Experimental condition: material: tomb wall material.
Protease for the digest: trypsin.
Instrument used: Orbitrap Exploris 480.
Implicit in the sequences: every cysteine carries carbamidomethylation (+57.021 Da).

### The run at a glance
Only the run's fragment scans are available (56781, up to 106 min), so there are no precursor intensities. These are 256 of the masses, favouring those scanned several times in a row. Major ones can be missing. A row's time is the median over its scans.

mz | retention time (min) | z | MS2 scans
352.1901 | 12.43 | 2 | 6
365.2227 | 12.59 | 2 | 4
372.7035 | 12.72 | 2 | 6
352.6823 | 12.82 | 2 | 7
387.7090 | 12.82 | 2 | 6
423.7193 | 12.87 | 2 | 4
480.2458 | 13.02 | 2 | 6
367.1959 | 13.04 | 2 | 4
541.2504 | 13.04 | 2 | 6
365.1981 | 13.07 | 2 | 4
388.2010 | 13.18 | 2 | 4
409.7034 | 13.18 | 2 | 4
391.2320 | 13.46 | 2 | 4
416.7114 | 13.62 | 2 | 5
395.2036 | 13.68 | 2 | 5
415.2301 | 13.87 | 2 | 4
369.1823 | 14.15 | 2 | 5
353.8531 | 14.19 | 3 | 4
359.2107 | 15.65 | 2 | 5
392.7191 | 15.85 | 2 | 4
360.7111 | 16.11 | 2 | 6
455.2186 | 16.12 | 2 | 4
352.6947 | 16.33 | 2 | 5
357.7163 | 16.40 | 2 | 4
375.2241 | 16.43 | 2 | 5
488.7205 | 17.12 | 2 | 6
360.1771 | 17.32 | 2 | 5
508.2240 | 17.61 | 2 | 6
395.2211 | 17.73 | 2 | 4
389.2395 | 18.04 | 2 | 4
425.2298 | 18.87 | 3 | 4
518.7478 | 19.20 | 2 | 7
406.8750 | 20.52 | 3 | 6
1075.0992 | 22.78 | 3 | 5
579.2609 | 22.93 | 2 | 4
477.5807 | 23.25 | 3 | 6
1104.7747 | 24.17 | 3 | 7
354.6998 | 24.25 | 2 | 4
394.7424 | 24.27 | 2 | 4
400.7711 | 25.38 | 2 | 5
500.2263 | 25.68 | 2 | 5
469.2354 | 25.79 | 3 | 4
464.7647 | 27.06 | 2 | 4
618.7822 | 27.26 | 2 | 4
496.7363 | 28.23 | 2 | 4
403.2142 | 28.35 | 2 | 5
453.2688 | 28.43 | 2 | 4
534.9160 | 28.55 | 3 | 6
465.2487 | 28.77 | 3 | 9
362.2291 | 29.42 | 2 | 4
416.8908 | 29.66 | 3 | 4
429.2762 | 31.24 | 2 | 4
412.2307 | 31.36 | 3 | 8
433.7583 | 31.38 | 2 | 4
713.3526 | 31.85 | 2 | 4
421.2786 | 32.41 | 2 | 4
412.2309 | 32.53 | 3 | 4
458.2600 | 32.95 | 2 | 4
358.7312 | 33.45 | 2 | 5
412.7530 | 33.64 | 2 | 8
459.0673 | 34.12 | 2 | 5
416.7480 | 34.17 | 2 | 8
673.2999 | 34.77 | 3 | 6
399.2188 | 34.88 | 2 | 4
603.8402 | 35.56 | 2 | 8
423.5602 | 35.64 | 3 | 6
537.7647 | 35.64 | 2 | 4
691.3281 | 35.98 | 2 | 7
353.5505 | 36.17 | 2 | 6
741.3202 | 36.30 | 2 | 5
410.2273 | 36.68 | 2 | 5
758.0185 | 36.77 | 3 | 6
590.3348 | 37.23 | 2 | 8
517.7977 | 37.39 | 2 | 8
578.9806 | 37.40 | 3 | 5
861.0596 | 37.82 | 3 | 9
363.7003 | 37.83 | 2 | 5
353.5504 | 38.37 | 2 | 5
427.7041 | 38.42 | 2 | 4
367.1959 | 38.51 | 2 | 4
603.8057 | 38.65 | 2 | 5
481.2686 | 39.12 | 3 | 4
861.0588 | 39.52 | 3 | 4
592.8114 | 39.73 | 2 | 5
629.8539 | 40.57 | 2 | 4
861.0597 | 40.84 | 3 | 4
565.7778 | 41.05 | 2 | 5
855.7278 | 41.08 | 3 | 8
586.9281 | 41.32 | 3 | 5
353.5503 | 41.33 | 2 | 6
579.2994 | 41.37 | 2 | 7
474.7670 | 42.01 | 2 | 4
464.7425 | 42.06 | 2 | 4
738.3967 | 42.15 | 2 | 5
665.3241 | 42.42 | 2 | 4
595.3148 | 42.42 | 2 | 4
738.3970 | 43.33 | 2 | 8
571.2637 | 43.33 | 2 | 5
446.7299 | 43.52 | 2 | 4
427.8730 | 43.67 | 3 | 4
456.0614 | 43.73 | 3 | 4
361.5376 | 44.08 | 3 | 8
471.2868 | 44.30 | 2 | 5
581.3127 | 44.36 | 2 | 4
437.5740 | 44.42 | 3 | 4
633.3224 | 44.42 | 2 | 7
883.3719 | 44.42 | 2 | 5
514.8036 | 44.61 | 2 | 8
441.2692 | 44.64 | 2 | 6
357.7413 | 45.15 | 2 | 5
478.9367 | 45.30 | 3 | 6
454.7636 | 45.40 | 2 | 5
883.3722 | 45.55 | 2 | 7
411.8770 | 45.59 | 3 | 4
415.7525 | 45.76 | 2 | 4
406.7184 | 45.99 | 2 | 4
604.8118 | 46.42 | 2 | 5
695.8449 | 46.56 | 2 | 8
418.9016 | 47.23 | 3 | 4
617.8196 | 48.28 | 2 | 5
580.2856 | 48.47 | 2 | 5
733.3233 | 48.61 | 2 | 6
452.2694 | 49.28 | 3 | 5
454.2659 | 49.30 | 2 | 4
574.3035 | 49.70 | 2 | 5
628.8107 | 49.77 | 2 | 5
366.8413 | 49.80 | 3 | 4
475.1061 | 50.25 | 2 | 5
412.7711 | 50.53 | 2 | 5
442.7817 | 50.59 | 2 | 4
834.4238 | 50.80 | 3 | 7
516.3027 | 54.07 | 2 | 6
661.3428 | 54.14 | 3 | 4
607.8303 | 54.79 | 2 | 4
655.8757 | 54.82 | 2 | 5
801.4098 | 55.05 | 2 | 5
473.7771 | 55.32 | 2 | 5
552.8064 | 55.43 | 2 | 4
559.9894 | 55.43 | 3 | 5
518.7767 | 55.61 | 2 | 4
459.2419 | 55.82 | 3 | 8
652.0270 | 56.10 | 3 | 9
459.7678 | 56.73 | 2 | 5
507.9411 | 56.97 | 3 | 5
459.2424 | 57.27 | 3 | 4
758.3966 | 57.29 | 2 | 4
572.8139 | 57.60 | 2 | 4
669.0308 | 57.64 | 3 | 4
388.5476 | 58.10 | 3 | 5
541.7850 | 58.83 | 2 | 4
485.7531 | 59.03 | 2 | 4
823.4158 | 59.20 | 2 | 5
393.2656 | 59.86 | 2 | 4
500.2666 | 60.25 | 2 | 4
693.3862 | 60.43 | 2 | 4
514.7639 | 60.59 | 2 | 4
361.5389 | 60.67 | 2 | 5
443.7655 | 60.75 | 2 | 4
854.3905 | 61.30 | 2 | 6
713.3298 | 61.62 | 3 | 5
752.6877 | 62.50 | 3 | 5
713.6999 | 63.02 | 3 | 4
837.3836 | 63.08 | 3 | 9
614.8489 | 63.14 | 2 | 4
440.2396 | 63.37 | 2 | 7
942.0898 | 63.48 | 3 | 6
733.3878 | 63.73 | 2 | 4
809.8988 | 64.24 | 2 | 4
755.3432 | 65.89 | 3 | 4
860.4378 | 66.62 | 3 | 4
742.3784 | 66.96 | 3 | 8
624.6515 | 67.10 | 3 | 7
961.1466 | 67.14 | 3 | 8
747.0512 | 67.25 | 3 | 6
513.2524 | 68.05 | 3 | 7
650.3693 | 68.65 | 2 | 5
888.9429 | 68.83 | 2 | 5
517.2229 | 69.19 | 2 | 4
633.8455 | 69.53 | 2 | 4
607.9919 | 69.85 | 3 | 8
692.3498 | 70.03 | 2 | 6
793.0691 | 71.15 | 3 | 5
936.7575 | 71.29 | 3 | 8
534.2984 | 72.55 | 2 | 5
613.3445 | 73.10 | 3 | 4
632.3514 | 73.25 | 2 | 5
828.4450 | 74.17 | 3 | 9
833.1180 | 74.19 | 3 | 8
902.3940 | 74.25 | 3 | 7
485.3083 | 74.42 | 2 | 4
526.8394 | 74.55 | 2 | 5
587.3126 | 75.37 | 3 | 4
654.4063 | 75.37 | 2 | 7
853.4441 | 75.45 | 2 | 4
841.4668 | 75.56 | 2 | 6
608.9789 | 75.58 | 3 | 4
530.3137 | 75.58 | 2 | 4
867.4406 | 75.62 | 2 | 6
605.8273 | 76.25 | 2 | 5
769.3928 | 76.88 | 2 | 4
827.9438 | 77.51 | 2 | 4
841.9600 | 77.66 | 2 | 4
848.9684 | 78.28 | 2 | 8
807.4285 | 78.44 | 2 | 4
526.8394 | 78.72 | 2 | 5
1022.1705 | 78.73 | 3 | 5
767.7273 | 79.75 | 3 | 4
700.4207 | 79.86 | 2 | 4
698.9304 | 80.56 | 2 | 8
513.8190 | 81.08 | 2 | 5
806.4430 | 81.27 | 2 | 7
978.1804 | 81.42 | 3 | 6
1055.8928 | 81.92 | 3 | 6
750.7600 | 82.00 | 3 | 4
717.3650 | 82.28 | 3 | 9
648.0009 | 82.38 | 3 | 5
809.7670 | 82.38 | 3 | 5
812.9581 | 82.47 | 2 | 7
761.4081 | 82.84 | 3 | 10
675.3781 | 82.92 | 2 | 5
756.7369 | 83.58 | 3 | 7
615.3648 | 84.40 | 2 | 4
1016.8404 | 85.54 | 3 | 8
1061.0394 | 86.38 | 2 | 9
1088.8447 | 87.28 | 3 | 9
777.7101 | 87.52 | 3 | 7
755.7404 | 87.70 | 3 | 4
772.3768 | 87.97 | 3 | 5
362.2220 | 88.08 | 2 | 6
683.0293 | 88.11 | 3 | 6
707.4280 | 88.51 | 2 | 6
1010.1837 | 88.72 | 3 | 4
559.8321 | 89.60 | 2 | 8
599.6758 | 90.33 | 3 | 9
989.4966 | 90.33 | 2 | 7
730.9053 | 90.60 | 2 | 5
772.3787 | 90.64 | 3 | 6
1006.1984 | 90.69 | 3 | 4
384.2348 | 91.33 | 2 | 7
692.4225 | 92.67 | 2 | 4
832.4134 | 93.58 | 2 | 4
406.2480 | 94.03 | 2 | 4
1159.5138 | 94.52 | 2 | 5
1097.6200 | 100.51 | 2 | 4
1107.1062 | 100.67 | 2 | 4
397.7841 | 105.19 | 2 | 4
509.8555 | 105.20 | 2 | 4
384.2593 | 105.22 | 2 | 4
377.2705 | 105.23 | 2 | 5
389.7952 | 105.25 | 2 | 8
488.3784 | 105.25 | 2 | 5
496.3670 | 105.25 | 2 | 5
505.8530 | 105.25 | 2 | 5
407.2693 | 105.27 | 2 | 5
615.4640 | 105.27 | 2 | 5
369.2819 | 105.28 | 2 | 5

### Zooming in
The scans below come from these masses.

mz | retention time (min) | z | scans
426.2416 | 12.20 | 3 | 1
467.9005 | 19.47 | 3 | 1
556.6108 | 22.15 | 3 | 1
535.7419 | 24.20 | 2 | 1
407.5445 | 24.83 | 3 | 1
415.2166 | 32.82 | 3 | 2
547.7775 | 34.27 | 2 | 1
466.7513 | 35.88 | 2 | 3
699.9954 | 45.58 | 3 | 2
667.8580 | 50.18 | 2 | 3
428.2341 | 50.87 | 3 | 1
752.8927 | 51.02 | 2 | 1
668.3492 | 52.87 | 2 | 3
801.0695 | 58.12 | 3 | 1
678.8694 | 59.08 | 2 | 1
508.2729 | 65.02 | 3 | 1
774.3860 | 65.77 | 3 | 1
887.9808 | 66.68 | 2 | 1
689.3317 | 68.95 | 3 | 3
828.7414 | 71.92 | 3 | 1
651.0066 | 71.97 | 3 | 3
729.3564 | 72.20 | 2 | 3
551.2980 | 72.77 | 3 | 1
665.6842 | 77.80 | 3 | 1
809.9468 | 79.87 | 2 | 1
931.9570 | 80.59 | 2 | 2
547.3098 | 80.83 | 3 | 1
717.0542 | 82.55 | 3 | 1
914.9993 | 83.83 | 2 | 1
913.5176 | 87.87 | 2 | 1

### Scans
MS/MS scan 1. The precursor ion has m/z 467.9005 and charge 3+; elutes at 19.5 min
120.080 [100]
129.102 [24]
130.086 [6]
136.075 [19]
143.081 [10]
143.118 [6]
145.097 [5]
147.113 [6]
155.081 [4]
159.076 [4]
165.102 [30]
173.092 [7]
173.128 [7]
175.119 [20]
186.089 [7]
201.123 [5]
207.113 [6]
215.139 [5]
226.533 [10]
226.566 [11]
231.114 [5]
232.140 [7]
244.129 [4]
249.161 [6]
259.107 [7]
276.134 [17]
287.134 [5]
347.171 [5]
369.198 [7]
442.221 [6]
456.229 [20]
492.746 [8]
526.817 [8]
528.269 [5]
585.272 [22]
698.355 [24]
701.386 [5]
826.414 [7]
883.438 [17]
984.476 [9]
Candidate: FQAATGQLESHGR
Conf.: confident
Peak labels:
mz,ion
120.08,F immonium
143.08,int. AA
145.10,int. AT-28
155.08,int. AT-18
159.08,int. TG
173.09,int. AT
175.12,y1
186.09,int. GQ
232.14,y2
244.13,int. AAT
259.11,b2-17
276.13,b2
287.13,int. TGQ
347.17,b3
369.20,y3
442.22,y8^2+
456.23,y4
492.75,y9^2+
528.27,y10^2+
585.27,y5
698.36,y6
826.41,y7
883.44,y8
984.48,y9

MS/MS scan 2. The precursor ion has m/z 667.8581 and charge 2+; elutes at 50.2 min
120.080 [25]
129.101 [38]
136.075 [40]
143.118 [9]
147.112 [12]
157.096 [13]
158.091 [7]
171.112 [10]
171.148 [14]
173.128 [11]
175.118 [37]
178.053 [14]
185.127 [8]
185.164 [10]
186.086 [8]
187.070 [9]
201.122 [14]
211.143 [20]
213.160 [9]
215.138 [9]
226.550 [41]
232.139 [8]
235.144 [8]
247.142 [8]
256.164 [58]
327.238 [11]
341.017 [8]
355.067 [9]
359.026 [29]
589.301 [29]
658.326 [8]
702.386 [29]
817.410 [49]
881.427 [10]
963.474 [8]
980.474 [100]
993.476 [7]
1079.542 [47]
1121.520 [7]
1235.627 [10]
Candidate: VGVVYDITQQGR
Conf.: confident
Peak labels:
mz,ion
129.10,a2
136.08,Y immonium
157.10,b2
158.09,y1-17
175.12,y1
186.09,int. QG
215.14,int. IT
232.14,y2
256.16,b3
589.30,y5
702.39,y6
817.41,y7
980.47,y8
1079.54,y9
1235.63,y11

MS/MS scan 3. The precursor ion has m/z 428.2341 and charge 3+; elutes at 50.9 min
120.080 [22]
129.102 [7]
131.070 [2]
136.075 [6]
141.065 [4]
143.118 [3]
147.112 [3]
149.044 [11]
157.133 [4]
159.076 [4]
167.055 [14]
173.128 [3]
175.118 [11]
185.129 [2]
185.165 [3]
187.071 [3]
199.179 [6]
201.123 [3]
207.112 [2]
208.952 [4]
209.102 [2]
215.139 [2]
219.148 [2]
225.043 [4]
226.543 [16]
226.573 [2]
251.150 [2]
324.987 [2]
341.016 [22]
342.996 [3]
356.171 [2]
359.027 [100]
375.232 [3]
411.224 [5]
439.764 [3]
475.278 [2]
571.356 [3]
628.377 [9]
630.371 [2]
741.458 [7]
Candidate: ADFAHLGPVTVR
Conf.: confident
Peak labels:
mz,ion
120.08,F immonium
159.08,a2
175.12,y1
187.07,b2
356.17,int. FAH
375.23,y3
439.76,y8^2+
475.28,y9^2+
571.36,y5
628.38,y6
741.46,y7

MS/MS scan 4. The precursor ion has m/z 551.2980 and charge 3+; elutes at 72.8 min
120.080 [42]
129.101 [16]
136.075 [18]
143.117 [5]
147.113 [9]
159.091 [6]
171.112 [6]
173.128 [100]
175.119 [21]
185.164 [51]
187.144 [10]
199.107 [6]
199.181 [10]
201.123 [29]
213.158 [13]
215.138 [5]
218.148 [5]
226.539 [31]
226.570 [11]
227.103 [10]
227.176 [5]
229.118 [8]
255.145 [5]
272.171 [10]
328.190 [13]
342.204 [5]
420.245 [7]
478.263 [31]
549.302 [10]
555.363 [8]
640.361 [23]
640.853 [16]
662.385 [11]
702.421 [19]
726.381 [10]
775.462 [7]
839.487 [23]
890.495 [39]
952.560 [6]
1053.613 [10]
Candidate: SLGDPETIHFGLIPR
Conf.: confident
Peak labels:
mz,ion
120.08,F immonium
143.12,int. LG-28
171.11,int. LG
173.13,a2
175.12,y1
187.14,int. TI-28
199.11,int. PE-28
199.18,int. LI-28
201.12,b2
215.14,int. TI
227.10,int. PE
227.18,int. LI
255.15,y2-17
272.17,y2
420.25,y7^2+
555.36,y5
640.36,y11^2+
702.42,y6
726.38,y13^2+
839.49,y7
952.56,y8
1053.61,y9

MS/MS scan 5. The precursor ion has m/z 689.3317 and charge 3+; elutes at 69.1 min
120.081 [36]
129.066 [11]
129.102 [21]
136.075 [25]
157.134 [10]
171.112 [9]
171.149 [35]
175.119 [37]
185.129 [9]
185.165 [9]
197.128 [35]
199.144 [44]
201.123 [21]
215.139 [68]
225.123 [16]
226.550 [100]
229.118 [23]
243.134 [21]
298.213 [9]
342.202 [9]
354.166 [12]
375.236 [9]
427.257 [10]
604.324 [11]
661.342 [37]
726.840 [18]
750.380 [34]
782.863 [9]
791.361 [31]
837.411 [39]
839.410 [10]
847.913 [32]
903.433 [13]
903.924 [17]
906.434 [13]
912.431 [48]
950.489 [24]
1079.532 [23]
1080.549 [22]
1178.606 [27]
Candidate: EIELENRFENMGAQMVR
Conf.: confident
Peak labels:
mz,ion
120.08,F immonium
129.07,int. GA
175.12,y1
215.14,a2
225.12,b2-18
243.13,b2
354.17,b3-18
604.32,y5
661.34,y6
726.84,y12^2+
782.86,y13-17^2+
791.36,y13^2+
839.41,y14-17^2+
847.91,y14^2+
903.43,y15-18^2+
903.92,y15-17^2+
906.43,y8
912.43,y15^2+

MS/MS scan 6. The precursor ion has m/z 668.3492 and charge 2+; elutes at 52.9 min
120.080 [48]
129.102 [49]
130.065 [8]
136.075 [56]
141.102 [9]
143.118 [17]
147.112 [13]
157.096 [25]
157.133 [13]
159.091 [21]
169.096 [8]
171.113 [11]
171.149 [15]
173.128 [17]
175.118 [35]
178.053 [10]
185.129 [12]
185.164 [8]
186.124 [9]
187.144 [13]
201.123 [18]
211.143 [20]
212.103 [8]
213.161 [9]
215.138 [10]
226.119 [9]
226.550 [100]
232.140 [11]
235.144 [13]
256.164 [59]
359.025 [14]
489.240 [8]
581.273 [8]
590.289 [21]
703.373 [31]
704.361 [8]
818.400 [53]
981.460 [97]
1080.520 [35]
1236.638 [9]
Compared with scan 2, this peptide measures about 0.98 Da heavier. Recurring here: that scan's b2, b3, y1 and y2. Shifted by that mass: scan 2's y5 to 590.29, y6 to 703.37, y7 to 818.40, y8 to 981.46, y9 to 1080.52.
Candidate: VGVVYDITQQ(+0.98)GR
Conf.: possible
Lower-ranked matches: VGVVYDITQ(+0.98)QGR, possible
The fragments leave the site open.
Peak labels (first sequence):
mz,ion
129.10,a2
136.08,Y immonium
157.10,b2
175.12,y1
187.14,int. IT-28
215.14,int. IT
232.14,y2
256.16,b3
489.24,y4
590.29,y5
703.37,y6
818.40,y7
981.46,y8
1080.52,y9

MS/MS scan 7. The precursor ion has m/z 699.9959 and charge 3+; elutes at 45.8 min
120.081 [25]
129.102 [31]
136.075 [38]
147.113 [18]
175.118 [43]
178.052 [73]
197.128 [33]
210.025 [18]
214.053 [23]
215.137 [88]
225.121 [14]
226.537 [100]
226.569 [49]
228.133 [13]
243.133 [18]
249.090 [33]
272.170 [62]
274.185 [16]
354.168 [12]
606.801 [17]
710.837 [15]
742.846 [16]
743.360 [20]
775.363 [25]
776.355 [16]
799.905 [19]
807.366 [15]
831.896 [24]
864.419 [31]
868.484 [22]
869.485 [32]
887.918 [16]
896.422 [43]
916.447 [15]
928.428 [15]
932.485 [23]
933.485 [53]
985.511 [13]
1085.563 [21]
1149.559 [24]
Compared with scan 5, this peptide measures about 31.99 Da heavier. The peaks in common include scan 5's b2 and y1. Shifted by that mass, divided by the ion's charge: scan 5's y12^2+ to 742.85, y13^2+ to 807.37, y15^2+ to 928.43.
Candidate: EIELENRFENM(+15.99)GAQM(+15.99)VR
Conf.: probable
Peak labels:
mz,ion
120.08,F immonium
175.12,y1
215.14,a2
225.12,b2-18
243.13,b2
274.19,y2
354.17,b3-18
742.85,y12^2+
775.36,b13^2+
807.37,y13^2+
928.43,y15^2+

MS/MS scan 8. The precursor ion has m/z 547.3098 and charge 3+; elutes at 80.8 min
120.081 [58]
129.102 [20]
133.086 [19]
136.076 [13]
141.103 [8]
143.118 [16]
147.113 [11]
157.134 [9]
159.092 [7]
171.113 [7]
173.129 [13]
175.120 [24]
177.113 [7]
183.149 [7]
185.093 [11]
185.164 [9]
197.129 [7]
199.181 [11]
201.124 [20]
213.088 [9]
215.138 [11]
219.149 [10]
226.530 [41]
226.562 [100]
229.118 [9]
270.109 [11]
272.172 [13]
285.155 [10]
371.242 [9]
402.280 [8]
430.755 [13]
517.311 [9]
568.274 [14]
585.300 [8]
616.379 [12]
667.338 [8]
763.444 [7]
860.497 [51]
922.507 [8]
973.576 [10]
Candidate: DPGLNAVIPFVDKVR
Conf.: confident
Peak labels:
mz,ion
120.08,F immonium
175.12,y1
185.09,a2
213.09,b2
270.11,b3
285.16,int. GLN
402.28,y3
430.76,y7^2+
517.31,y4
568.27,b6
616.38,y5
667.34,b7
763.44,y6
860.50,y7
973.58,y8

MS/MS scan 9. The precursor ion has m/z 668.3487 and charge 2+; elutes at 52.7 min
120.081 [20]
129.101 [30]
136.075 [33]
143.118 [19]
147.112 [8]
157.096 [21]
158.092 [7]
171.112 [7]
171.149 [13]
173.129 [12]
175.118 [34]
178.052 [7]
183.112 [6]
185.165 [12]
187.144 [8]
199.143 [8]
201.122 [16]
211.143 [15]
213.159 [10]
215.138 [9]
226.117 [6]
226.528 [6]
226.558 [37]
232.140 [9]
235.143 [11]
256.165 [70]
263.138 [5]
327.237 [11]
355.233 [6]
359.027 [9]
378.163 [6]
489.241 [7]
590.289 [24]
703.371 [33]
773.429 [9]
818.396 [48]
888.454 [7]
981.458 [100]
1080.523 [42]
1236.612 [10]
Compared with scan 2, this peptide measures about 0.98 Da heavier. Recurring here: scan 2's b2, b3, y1 and y2. Shifted by that mass: that scan's y5 to 590.29, y6 to 703.37, y7 to 818.40, y8 to 981.46, y9 to 1080.52.
Candidate: VGVVYDITQQ(+0.98)GR
Conf.: possible
Lower-ranked matches: VGVVYDITQ(+0.98)QGR, possible
The fragments leave the site open.
Peak labels (first sequence):
mz,ion
129.10,a2
136.08,Y immonium
157.10,b2
158.09,y1-17
171.15,int. VV-28
175.12,y1
187.14,int. IT-28
199.14,int. VV
215.14,int. IT
232.14,y2
235.14,int. VY-28
256.17,b3
263.14,int. VY
327.24,a4
355.23,b4
378.16,int. VYD
489.24,y4
590.29,y5
703.37,y6
818.40,y7
981.46,y8
1080.52,y9
1236.61,y11

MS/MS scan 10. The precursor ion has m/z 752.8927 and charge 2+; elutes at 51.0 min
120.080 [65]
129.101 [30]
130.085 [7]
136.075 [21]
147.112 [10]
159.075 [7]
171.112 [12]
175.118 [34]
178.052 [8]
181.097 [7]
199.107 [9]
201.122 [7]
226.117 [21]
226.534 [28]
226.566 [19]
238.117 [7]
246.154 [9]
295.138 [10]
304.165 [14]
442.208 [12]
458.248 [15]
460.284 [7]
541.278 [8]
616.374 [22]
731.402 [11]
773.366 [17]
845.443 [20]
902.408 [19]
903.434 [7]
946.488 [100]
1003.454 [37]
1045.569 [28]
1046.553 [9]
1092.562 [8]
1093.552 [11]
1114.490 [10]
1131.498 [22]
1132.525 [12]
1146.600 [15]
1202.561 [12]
Candidate: FGGPTVTNDGVTIAR
Conf.: confident
Peak labels:
mz,ion
120.08,F immonium
171.11,int. PT-28
175.12,y1
181.10,int. PT-18
199.11,int. PT
201.12,int. TV
246.15,y2
442.21,b5-18
460.28,y4
541.28,b6-18
616.37,y6
731.40,y7
845.44,y8
946.49,y9
1146.60,y11

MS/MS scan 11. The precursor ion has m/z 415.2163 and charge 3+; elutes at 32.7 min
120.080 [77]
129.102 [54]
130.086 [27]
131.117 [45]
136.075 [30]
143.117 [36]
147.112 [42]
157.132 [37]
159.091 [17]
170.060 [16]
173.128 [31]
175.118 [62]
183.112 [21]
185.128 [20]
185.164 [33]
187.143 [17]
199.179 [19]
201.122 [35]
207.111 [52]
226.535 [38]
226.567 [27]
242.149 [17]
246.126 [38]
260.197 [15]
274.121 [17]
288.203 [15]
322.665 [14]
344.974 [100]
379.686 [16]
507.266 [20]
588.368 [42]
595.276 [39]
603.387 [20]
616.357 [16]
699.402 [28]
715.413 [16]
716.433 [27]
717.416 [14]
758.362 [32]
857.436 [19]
Candidate: ICLVNHFQGR
Conf.: confident
Peak labels:
mz,ion
120.08,F immonium
175.12,y1
246.13,a2
274.12,b2
322.67,y5^2+
379.69,y6^2+
507.27,y4
758.36,y6
857.44,y7

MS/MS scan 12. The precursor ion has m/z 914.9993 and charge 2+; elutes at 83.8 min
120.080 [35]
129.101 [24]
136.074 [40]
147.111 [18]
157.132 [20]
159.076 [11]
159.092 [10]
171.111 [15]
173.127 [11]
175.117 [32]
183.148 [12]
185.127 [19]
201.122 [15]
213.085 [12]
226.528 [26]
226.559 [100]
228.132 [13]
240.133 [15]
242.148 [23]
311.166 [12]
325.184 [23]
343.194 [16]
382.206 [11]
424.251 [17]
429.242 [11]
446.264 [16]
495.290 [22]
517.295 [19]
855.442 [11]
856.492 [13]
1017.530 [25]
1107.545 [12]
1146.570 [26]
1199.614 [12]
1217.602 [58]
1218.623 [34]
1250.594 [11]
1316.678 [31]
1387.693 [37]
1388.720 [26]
Candidate: ALGTVAVAECNLIAEAVK
Conf.: confident
Peak labels:
mz,ion
129.10,y1-18
147.11,y1
157.13,a2
185.13,b2
242.15,b3
325.18,b4-18
343.19,b4
424.25,b5-18
446.26,y4
495.29,b6-18
517.30,y5
1017.53,y9
1146.57,y10
1199.61,b12
1217.60,y11
1316.68,y12

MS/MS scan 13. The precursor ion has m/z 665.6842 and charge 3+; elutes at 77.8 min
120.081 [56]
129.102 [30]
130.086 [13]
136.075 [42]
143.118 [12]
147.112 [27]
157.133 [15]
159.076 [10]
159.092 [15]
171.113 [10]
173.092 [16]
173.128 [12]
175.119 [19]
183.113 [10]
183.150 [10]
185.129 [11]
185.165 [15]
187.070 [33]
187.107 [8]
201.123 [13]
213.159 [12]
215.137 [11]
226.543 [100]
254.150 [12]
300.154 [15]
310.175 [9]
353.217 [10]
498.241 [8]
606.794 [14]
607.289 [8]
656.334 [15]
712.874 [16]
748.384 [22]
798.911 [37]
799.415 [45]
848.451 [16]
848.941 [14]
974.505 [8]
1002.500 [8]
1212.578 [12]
Candidate: EGLVTALVGQRPFEMGYK
Conf.: confident
Peak labels:
mz,ion
120.08,F immonium
129.10,y1-18
130.09,y1-17
136.08,Y immonium
143.12,int. GL-28
147.11,y1
157.13,int. AL-28
159.08,a2
171.11,int. GL
173.09,int. TA
173.13,int. VT-28
183.11,int. VT-18
185.13,int. AL
185.17,int. LV-28
187.07,b2
201.12,int. VT
213.16,int. LV
300.15,b3
310.18,y2
498.24,y4
606.79,y10^2+
656.33,y11^2+
712.87,y12^2+
748.38,y13^2+
798.91,y14^2+
799.42,y14^2+ isotope
848.45,y15^2+
1212.58,y10

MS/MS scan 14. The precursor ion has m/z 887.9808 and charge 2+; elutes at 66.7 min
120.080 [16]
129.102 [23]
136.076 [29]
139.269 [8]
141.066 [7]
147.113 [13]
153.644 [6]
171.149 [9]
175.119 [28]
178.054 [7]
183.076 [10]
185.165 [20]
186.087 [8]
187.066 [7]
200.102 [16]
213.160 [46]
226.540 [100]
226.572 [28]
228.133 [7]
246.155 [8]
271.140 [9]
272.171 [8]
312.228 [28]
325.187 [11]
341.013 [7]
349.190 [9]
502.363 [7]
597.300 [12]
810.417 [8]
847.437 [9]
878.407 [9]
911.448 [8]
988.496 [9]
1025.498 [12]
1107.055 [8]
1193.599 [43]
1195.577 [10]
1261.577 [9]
Candidate: VIVVGNPANTNAYIAMK
Conf.: confident
Peak labels:
mz,ion
129.10,y1-18
136.08,Y immonium
147.11,y1
185.17,a2
213.16,b2
271.14,int. VGN
312.23,b3
349.19,y3
597.30,y11^2+
810.42,y7
1025.50,y9
1193.60,y11

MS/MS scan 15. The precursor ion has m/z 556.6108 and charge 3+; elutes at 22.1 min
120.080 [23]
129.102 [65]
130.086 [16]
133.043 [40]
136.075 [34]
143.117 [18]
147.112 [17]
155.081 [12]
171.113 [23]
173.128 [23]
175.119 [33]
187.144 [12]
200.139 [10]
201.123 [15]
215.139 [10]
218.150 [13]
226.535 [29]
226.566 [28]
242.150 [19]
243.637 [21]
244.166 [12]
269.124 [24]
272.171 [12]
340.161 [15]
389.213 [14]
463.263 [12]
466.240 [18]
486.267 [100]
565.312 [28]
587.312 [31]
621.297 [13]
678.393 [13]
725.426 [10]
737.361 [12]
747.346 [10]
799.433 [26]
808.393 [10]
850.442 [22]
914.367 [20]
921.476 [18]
Candidate: ITNHVLGDACTPGNAK
Conf.: confident
Peak labels:
mz,ion
129.10,y1-18
130.09,y1-17
133.04,C(cam) immonium
143.12,int. LG-28
147.11,y1
155.08,int. PG
171.11,int. LG
187.14,a2
200.14,y2-18
201.12,y2-17
215.14,b2
218.15,y2
243.64,y5^2+
269.12,int. PGN
340.16,int. PGNA
389.21,y4
466.24,b4
486.27,y5
565.31,b5
587.31,y6
678.39,b6
747.35,y7
850.44,b8
921.48,b9

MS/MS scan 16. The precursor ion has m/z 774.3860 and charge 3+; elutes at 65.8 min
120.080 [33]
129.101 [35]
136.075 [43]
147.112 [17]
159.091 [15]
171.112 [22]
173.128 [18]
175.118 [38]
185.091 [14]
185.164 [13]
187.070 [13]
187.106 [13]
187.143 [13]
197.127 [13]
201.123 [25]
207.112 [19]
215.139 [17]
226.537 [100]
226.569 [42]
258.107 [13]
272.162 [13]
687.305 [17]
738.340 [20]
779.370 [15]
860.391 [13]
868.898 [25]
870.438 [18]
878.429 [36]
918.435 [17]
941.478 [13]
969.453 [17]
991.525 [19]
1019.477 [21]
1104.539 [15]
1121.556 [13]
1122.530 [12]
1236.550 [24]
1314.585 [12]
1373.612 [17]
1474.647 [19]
Candidate: LGITTVYVTHDQTEAMTLGDR
Conf.: probable
Peak labels:
mz,ion
136.08,Y immonium
171.11,b2
175.12,y1
272.16,int. GIT
687.31,y12^2+
860.39,y15-17^2+
868.90,y15^2+
918.44,y16^2+
1019.48,y18^2+
1104.54,y20^2+
1236.55,y11
1373.61,y12
1474.65,y13

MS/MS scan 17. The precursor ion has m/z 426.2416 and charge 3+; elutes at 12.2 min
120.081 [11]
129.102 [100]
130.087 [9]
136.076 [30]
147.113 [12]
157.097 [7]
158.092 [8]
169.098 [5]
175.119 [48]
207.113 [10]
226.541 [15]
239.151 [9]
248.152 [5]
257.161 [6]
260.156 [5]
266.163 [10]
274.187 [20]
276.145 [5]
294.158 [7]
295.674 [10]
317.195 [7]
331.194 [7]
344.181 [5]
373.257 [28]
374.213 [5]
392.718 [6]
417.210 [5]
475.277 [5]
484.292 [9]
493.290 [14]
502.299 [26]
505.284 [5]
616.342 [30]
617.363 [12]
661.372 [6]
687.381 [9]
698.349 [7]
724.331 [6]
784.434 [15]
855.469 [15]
Candidate: GVHKAPANEVVR
Conf.: confident
Peak labels:
mz,ion
129.10,a2
157.10,b2
158.09,y1-17
169.10,int. AP
175.12,y1
257.16,y2-17
266.16,a3
274.19,y2
276.15,b3-18
294.16,b3
295.67,b6^2+
331.19,b7^2+
373.26,y3
374.21,y10^3+
392.72,y7^2+
475.28,b5-18
484.29,y4-18
493.29,b5
502.30,y4
616.34,y5
661.37,b7
687.38,y6
784.43,y7
855.47,y8

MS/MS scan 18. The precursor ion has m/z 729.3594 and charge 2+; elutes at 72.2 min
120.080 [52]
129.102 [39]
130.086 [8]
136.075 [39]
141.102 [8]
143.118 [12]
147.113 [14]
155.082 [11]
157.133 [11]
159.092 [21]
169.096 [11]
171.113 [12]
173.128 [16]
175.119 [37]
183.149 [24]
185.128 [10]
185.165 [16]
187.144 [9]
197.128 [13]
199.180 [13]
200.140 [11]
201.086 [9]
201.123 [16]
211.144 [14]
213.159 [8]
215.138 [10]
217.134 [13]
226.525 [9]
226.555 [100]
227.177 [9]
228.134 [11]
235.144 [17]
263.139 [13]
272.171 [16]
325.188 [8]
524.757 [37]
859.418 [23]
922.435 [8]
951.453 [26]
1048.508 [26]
Candidate: YVFPPFSTGETGR
Conf.: probable
Peak labels:
mz,ion
120.08,F immonium
136.08,Y immonium
175.12,y1
235.14,a2
263.14,b2
524.76,y10^2+
951.45,y9
1048.51,y10

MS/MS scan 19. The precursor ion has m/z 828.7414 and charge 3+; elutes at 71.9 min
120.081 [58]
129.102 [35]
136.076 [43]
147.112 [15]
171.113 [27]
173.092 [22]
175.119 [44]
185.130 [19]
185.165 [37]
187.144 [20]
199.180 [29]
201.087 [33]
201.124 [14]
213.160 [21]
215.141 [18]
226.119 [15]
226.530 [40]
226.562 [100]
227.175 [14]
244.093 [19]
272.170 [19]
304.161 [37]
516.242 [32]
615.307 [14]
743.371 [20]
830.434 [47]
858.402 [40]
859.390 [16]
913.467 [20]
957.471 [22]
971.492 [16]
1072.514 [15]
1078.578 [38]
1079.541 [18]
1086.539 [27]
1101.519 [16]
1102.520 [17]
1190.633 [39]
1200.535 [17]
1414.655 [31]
Candidate: unknown

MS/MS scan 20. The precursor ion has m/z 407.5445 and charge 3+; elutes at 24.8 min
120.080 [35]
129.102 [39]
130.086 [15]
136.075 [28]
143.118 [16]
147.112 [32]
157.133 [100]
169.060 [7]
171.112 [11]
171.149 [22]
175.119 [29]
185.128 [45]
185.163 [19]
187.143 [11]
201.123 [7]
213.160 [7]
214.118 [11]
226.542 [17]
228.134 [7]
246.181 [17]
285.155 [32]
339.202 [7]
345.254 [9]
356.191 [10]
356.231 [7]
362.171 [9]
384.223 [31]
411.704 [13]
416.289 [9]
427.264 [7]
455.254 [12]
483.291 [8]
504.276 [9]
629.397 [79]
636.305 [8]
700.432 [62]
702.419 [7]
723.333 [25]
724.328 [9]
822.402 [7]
Candidate: EGLVVSDKMDK
Conf.: probable
Peak labels:
mz,ion
129.10,y1-18
130.09,y1-17
147.11,y1
169.06,b2-18
362.17,y6^2+
411.70,y7^2+
636.31,y5
723.33,y6
822.40,y7

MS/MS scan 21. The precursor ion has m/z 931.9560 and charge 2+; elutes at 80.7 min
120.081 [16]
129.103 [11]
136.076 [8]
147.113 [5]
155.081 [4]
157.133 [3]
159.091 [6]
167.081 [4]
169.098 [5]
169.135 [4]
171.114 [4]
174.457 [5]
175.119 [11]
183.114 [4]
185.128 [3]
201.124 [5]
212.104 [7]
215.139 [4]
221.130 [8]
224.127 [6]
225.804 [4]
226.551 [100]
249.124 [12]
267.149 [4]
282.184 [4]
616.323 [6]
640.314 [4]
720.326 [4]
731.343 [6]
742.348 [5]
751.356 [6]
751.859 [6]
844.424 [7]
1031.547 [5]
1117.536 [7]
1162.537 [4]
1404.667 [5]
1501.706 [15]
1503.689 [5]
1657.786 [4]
Candidate: TFIPGTESWLDVNNNR
Conf.: confident
Peak labels:
mz,ion
120.08,F immonium
159.09,W immonium
175.12,y1
221.13,a2
249.12,b2
616.32,y5
731.34,y6
742.35,y13-18^2+
751.36,y13^2+
751.86,y13^2+ isotope
844.42,y7
1117.54,y9
1404.67,y12
1501.71,y13

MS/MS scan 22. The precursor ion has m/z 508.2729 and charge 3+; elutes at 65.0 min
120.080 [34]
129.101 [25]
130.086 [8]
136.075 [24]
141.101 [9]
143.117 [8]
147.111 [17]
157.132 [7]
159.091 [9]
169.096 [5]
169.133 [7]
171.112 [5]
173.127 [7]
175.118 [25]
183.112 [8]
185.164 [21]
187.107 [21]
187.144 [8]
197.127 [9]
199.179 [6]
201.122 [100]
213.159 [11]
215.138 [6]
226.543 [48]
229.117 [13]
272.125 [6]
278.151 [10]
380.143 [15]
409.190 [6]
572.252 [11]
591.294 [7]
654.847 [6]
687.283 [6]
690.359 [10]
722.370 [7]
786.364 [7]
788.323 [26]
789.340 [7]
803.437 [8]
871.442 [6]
Candidate: DVGAPVLMEHVISR
Conf.: probable
Peak labels:
mz,ion
175.12,y1
187.11,a2
272.13,b3
654.85,y12^2+
871.44,y7

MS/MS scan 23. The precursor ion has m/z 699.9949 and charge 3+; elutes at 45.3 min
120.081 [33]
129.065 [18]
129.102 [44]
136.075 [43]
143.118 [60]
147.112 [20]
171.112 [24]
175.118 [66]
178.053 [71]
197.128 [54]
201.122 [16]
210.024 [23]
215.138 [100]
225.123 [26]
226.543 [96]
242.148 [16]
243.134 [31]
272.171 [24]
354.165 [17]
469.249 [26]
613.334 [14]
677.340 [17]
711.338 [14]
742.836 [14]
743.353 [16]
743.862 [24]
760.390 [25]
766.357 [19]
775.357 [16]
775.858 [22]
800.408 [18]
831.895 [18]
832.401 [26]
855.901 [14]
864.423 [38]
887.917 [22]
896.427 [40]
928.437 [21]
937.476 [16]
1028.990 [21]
Same precursor as scan 7 and at about the same time. Shared peaks include that scan's b2, b13^2+, y1, y12^2+ and y15^2+.
Candidate: EIELENRFENM(+15.99)GAQM(+15.99)VR
Conf.: probable
Peak labels:
mz,ion
120.08,F immonium
175.12,y1
215.14,a2
225.12,b2-18
243.13,b2
354.17,b3-18
677.34,y6
742.84,y12^2+
766.36,b13-18^2+
775.36,b13^2+
775.86,b13^2+ isotope
896.43,y15-64^2+
928.44,y15^2+

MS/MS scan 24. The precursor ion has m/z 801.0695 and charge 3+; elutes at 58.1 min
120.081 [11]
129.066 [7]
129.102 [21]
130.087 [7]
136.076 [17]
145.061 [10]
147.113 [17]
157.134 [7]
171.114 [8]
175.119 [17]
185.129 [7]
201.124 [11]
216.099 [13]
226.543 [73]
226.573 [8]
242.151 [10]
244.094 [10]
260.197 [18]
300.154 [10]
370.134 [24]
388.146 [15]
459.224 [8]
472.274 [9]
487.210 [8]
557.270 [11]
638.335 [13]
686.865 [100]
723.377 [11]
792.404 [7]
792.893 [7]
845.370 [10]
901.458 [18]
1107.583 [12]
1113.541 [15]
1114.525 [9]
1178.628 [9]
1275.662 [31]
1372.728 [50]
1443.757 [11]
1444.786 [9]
Candidate: SGAGDVTAADIAPPAGVEVHNPDLK
Conf.: confident
Peak labels:
mz,ion
129.07,int. GA
129.10,y1-18
130.09,y1-17
145.06,b2
147.11,y1
157.13,int. IA-28
185.13,int. IA
201.12,int. VT
216.10,b3
244.09,int. AGD
260.20,y2
300.15,int. ADI
370.13,b5-18
388.15,b5
472.27,y4
487.21,b6
638.34,y12^2+
686.87,y13^2+
723.38,y6
845.37,b10
1107.58,y10
1178.63,y11
1275.66,y12
1372.73,y13
1443.76,y14

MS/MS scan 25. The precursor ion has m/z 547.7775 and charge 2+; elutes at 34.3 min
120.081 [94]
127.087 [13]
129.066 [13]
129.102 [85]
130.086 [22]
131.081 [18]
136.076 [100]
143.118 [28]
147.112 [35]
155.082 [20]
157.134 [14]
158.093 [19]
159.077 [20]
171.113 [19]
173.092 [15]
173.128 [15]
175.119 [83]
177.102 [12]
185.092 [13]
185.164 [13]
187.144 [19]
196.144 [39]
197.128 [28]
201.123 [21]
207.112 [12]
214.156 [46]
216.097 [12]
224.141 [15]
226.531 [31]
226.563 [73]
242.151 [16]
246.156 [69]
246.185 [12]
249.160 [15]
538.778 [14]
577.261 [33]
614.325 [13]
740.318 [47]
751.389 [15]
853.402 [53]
Candidate: QLLYTDDAR
Conf.: confident
Peak labels:
mz,ion
136.08,Y immonium
158.09,y1-17
175.12,y1
214.16,a2
224.14,b2-18
242.15,b2
246.16,y2
538.78,parent-18^2+
577.26,y5
740.32,y6
853.40,y7

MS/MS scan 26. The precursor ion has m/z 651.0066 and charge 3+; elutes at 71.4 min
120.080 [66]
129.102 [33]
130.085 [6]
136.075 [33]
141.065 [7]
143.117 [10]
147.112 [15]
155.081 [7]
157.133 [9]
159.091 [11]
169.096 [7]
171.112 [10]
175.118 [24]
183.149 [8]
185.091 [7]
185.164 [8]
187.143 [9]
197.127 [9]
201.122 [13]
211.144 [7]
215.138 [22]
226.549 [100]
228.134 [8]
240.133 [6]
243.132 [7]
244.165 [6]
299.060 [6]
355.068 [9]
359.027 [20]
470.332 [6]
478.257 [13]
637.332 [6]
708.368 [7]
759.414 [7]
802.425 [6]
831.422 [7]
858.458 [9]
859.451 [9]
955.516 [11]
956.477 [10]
Candidate: ELLSKYDFPGDDTPIIK
Conf.: probable
Peak labels:
mz,ion
120.08,F immonium
129.10,y1-18
130.09,y1-17
136.08,Y immonium
147.11,y1
187.14,y3^2+
215.14,a2
243.13,b2
470.33,y4
478.26,y9^2+
831.42,b7-18
858.46,y8

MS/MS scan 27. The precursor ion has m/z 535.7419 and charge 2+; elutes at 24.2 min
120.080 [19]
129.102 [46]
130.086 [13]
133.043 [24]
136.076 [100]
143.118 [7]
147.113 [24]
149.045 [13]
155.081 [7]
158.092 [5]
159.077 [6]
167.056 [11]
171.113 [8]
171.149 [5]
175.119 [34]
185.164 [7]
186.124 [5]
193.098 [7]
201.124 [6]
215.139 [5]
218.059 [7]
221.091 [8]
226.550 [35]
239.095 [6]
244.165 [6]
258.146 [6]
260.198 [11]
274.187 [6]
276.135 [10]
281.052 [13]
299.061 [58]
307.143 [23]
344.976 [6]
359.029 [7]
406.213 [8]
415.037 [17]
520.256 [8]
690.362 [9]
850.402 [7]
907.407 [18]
Candidate: YGCGINVCK
Conf.: confident
Peak labels:
mz,ion
129.10,y1-18
130.09,y1-17
133.04,C(cam) immonium
136.08,Y immonium
147.11,y1
193.10,a2
221.09,b2
307.14,y2
406.21,y3
520.26,y4
690.36,y6
850.40,y7
907.41,y8

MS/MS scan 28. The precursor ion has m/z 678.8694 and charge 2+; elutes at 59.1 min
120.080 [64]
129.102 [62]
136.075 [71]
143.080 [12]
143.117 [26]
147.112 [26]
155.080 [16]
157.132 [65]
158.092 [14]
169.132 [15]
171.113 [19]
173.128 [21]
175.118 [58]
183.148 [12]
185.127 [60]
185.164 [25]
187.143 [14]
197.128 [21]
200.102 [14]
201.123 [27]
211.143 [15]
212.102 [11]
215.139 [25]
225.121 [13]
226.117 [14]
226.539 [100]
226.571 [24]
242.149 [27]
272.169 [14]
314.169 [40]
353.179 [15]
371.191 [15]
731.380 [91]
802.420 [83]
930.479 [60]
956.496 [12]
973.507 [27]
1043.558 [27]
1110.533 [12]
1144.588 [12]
Candidate: ALELQAPTVMQR
Conf.: confident
Peak labels:
mz,ion
157.13,a2
158.09,y1-17
175.12,y1
185.13,b2
314.17,b3
353.18,int. ELQ-18
371.19,int. ELQ
731.38,y6
802.42,y7
930.48,y8
1043.56,y9

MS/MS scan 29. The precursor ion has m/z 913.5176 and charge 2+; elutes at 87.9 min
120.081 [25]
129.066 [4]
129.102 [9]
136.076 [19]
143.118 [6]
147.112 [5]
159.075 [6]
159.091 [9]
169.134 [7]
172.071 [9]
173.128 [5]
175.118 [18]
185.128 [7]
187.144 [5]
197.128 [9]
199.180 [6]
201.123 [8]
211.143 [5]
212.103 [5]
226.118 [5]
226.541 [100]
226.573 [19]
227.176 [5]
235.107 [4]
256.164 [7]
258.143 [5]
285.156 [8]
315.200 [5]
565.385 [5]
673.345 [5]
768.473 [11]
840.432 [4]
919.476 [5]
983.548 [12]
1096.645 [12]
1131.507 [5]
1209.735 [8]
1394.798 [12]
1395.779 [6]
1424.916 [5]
Candidate: GNLFGGAIISQPNVGILR
Conf.: probable
Peak labels:
mz,ion
120.08,F immonium
172.07,b2
175.12,y1
285.16,b3
768.47,y7
983.55,y9
1096.65,y10
1209.74,y11
1394.80,y14

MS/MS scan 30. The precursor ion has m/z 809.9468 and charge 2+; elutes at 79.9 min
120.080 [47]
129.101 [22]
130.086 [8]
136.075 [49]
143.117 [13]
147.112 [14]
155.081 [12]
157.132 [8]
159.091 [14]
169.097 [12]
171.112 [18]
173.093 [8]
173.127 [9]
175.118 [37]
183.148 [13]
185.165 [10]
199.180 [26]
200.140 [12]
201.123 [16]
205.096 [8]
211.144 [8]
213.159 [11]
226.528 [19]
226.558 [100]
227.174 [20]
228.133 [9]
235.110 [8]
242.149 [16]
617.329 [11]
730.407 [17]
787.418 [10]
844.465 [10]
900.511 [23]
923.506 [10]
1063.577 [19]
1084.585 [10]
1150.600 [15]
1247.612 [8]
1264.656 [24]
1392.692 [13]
Candidate: ILQNSYGILDEVVR
Conf.: confident
Peak labels:
mz,ion
136.08,Y immonium
175.12,y1
199.18,a2
227.17,b2
617.33,y5
730.41,y6
900.51,y8
1063.58,y9
1150.60,y10
1247.61,y11-17
1264.66,y11
1392.69,y12

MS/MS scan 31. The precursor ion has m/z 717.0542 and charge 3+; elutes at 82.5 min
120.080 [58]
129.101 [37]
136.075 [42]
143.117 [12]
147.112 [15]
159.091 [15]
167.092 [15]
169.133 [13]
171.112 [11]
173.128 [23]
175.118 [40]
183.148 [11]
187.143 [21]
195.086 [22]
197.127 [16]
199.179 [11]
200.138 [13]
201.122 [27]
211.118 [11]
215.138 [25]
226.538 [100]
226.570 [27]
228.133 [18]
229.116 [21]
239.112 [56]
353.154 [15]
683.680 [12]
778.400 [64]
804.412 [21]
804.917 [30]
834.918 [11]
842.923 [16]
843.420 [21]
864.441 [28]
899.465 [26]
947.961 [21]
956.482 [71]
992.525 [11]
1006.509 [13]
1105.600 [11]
Candidate: LTVEVPFEELKPSLDAAYK
Conf.: probable
Peak labels:
mz,ion
120.08,F immonium
129.10,y1-18
136.08,Y immonium
147.11,y1
187.14,a2
197.13,b2-18
215.14,b2
804.41,y14^2+
804.92,y14^2+ isotope
864.44,y8

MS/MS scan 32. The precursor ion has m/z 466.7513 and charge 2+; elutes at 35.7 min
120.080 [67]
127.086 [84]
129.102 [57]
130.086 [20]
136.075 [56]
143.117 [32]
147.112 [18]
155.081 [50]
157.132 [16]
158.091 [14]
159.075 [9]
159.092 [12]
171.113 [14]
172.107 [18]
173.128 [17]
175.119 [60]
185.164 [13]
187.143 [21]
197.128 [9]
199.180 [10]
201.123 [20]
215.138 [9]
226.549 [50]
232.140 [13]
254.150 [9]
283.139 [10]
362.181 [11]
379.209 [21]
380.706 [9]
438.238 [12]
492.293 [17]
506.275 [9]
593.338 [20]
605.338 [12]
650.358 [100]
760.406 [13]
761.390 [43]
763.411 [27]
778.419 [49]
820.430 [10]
Candidate: GPQGTLFGR
Conf.: confident
Peak labels:
mz,ion
120.08,F immonium
127.09,a2
155.08,b2
158.09,y1-17
159.08,int. GT
175.12,y1
187.14,int. TL-28
197.13,int. TL-18
215.14,int. TL
232.14,y2
283.14,b3
362.18,y3-17
379.21,y3
380.71,y7-18^2+
438.24,y8^2+
492.29,y4
593.34,y5
650.36,y6
760.41,y7-18
761.39,y7-17
778.42,y7

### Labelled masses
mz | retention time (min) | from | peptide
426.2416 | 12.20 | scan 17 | GVHKAPANEVVR
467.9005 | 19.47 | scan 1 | FQAATGQLESHGR
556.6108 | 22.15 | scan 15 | ITNHVLGDACTPGNAK
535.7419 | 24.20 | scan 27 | YGCGINVCK
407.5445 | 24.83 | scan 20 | EGLVVSDKMDK
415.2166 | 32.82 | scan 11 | ICLVNHFQGR
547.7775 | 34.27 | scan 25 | QLLYTDDAR
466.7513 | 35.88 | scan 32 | GPQGTLFGR
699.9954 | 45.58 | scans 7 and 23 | EIELENRFENM(+15.99)GAQM(+15.99)VR
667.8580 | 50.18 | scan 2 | VGVVYDITQQGR
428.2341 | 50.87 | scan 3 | ADFAHLGPVTVR
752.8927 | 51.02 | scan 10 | FGGPTVTNDGVTIAR
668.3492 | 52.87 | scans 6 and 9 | VGVVYDITQQ(+0.98)GR (site uncertain)
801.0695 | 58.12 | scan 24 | SGAGDVTAADIAPPAGVEVHNPDLK
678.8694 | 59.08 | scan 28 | ALELQAPTVMQR
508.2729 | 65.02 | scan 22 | DVGAPVLMEHVISR
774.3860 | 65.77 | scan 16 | LGITTVYVTHDQTEAMTLGDR
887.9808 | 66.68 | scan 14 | VIVVGNPANTNAYIAMK
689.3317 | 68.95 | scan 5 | EIELENRFENMGAQMVR
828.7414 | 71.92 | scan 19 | unknown
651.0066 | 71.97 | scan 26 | ELLSKYDFPGDDTPIIK
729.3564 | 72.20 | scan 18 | YVFPPFSTGETGR
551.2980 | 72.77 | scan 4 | SLGDPETIHFGLIPR
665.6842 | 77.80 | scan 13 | EGLVTALVGQRPFEMGYK
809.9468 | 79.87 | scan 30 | ILQNSYGILDEVVR
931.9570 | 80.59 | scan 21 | TFIPGTESWLDVNNNR
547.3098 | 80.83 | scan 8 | DPGLNAVIPFVDKVR
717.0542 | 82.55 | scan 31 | LTVEVPFEELKPSLDAAYK
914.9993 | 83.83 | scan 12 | ALGTVAVAECNLIAEAVK
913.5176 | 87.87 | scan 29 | GNLFGGAIISQPNVGILR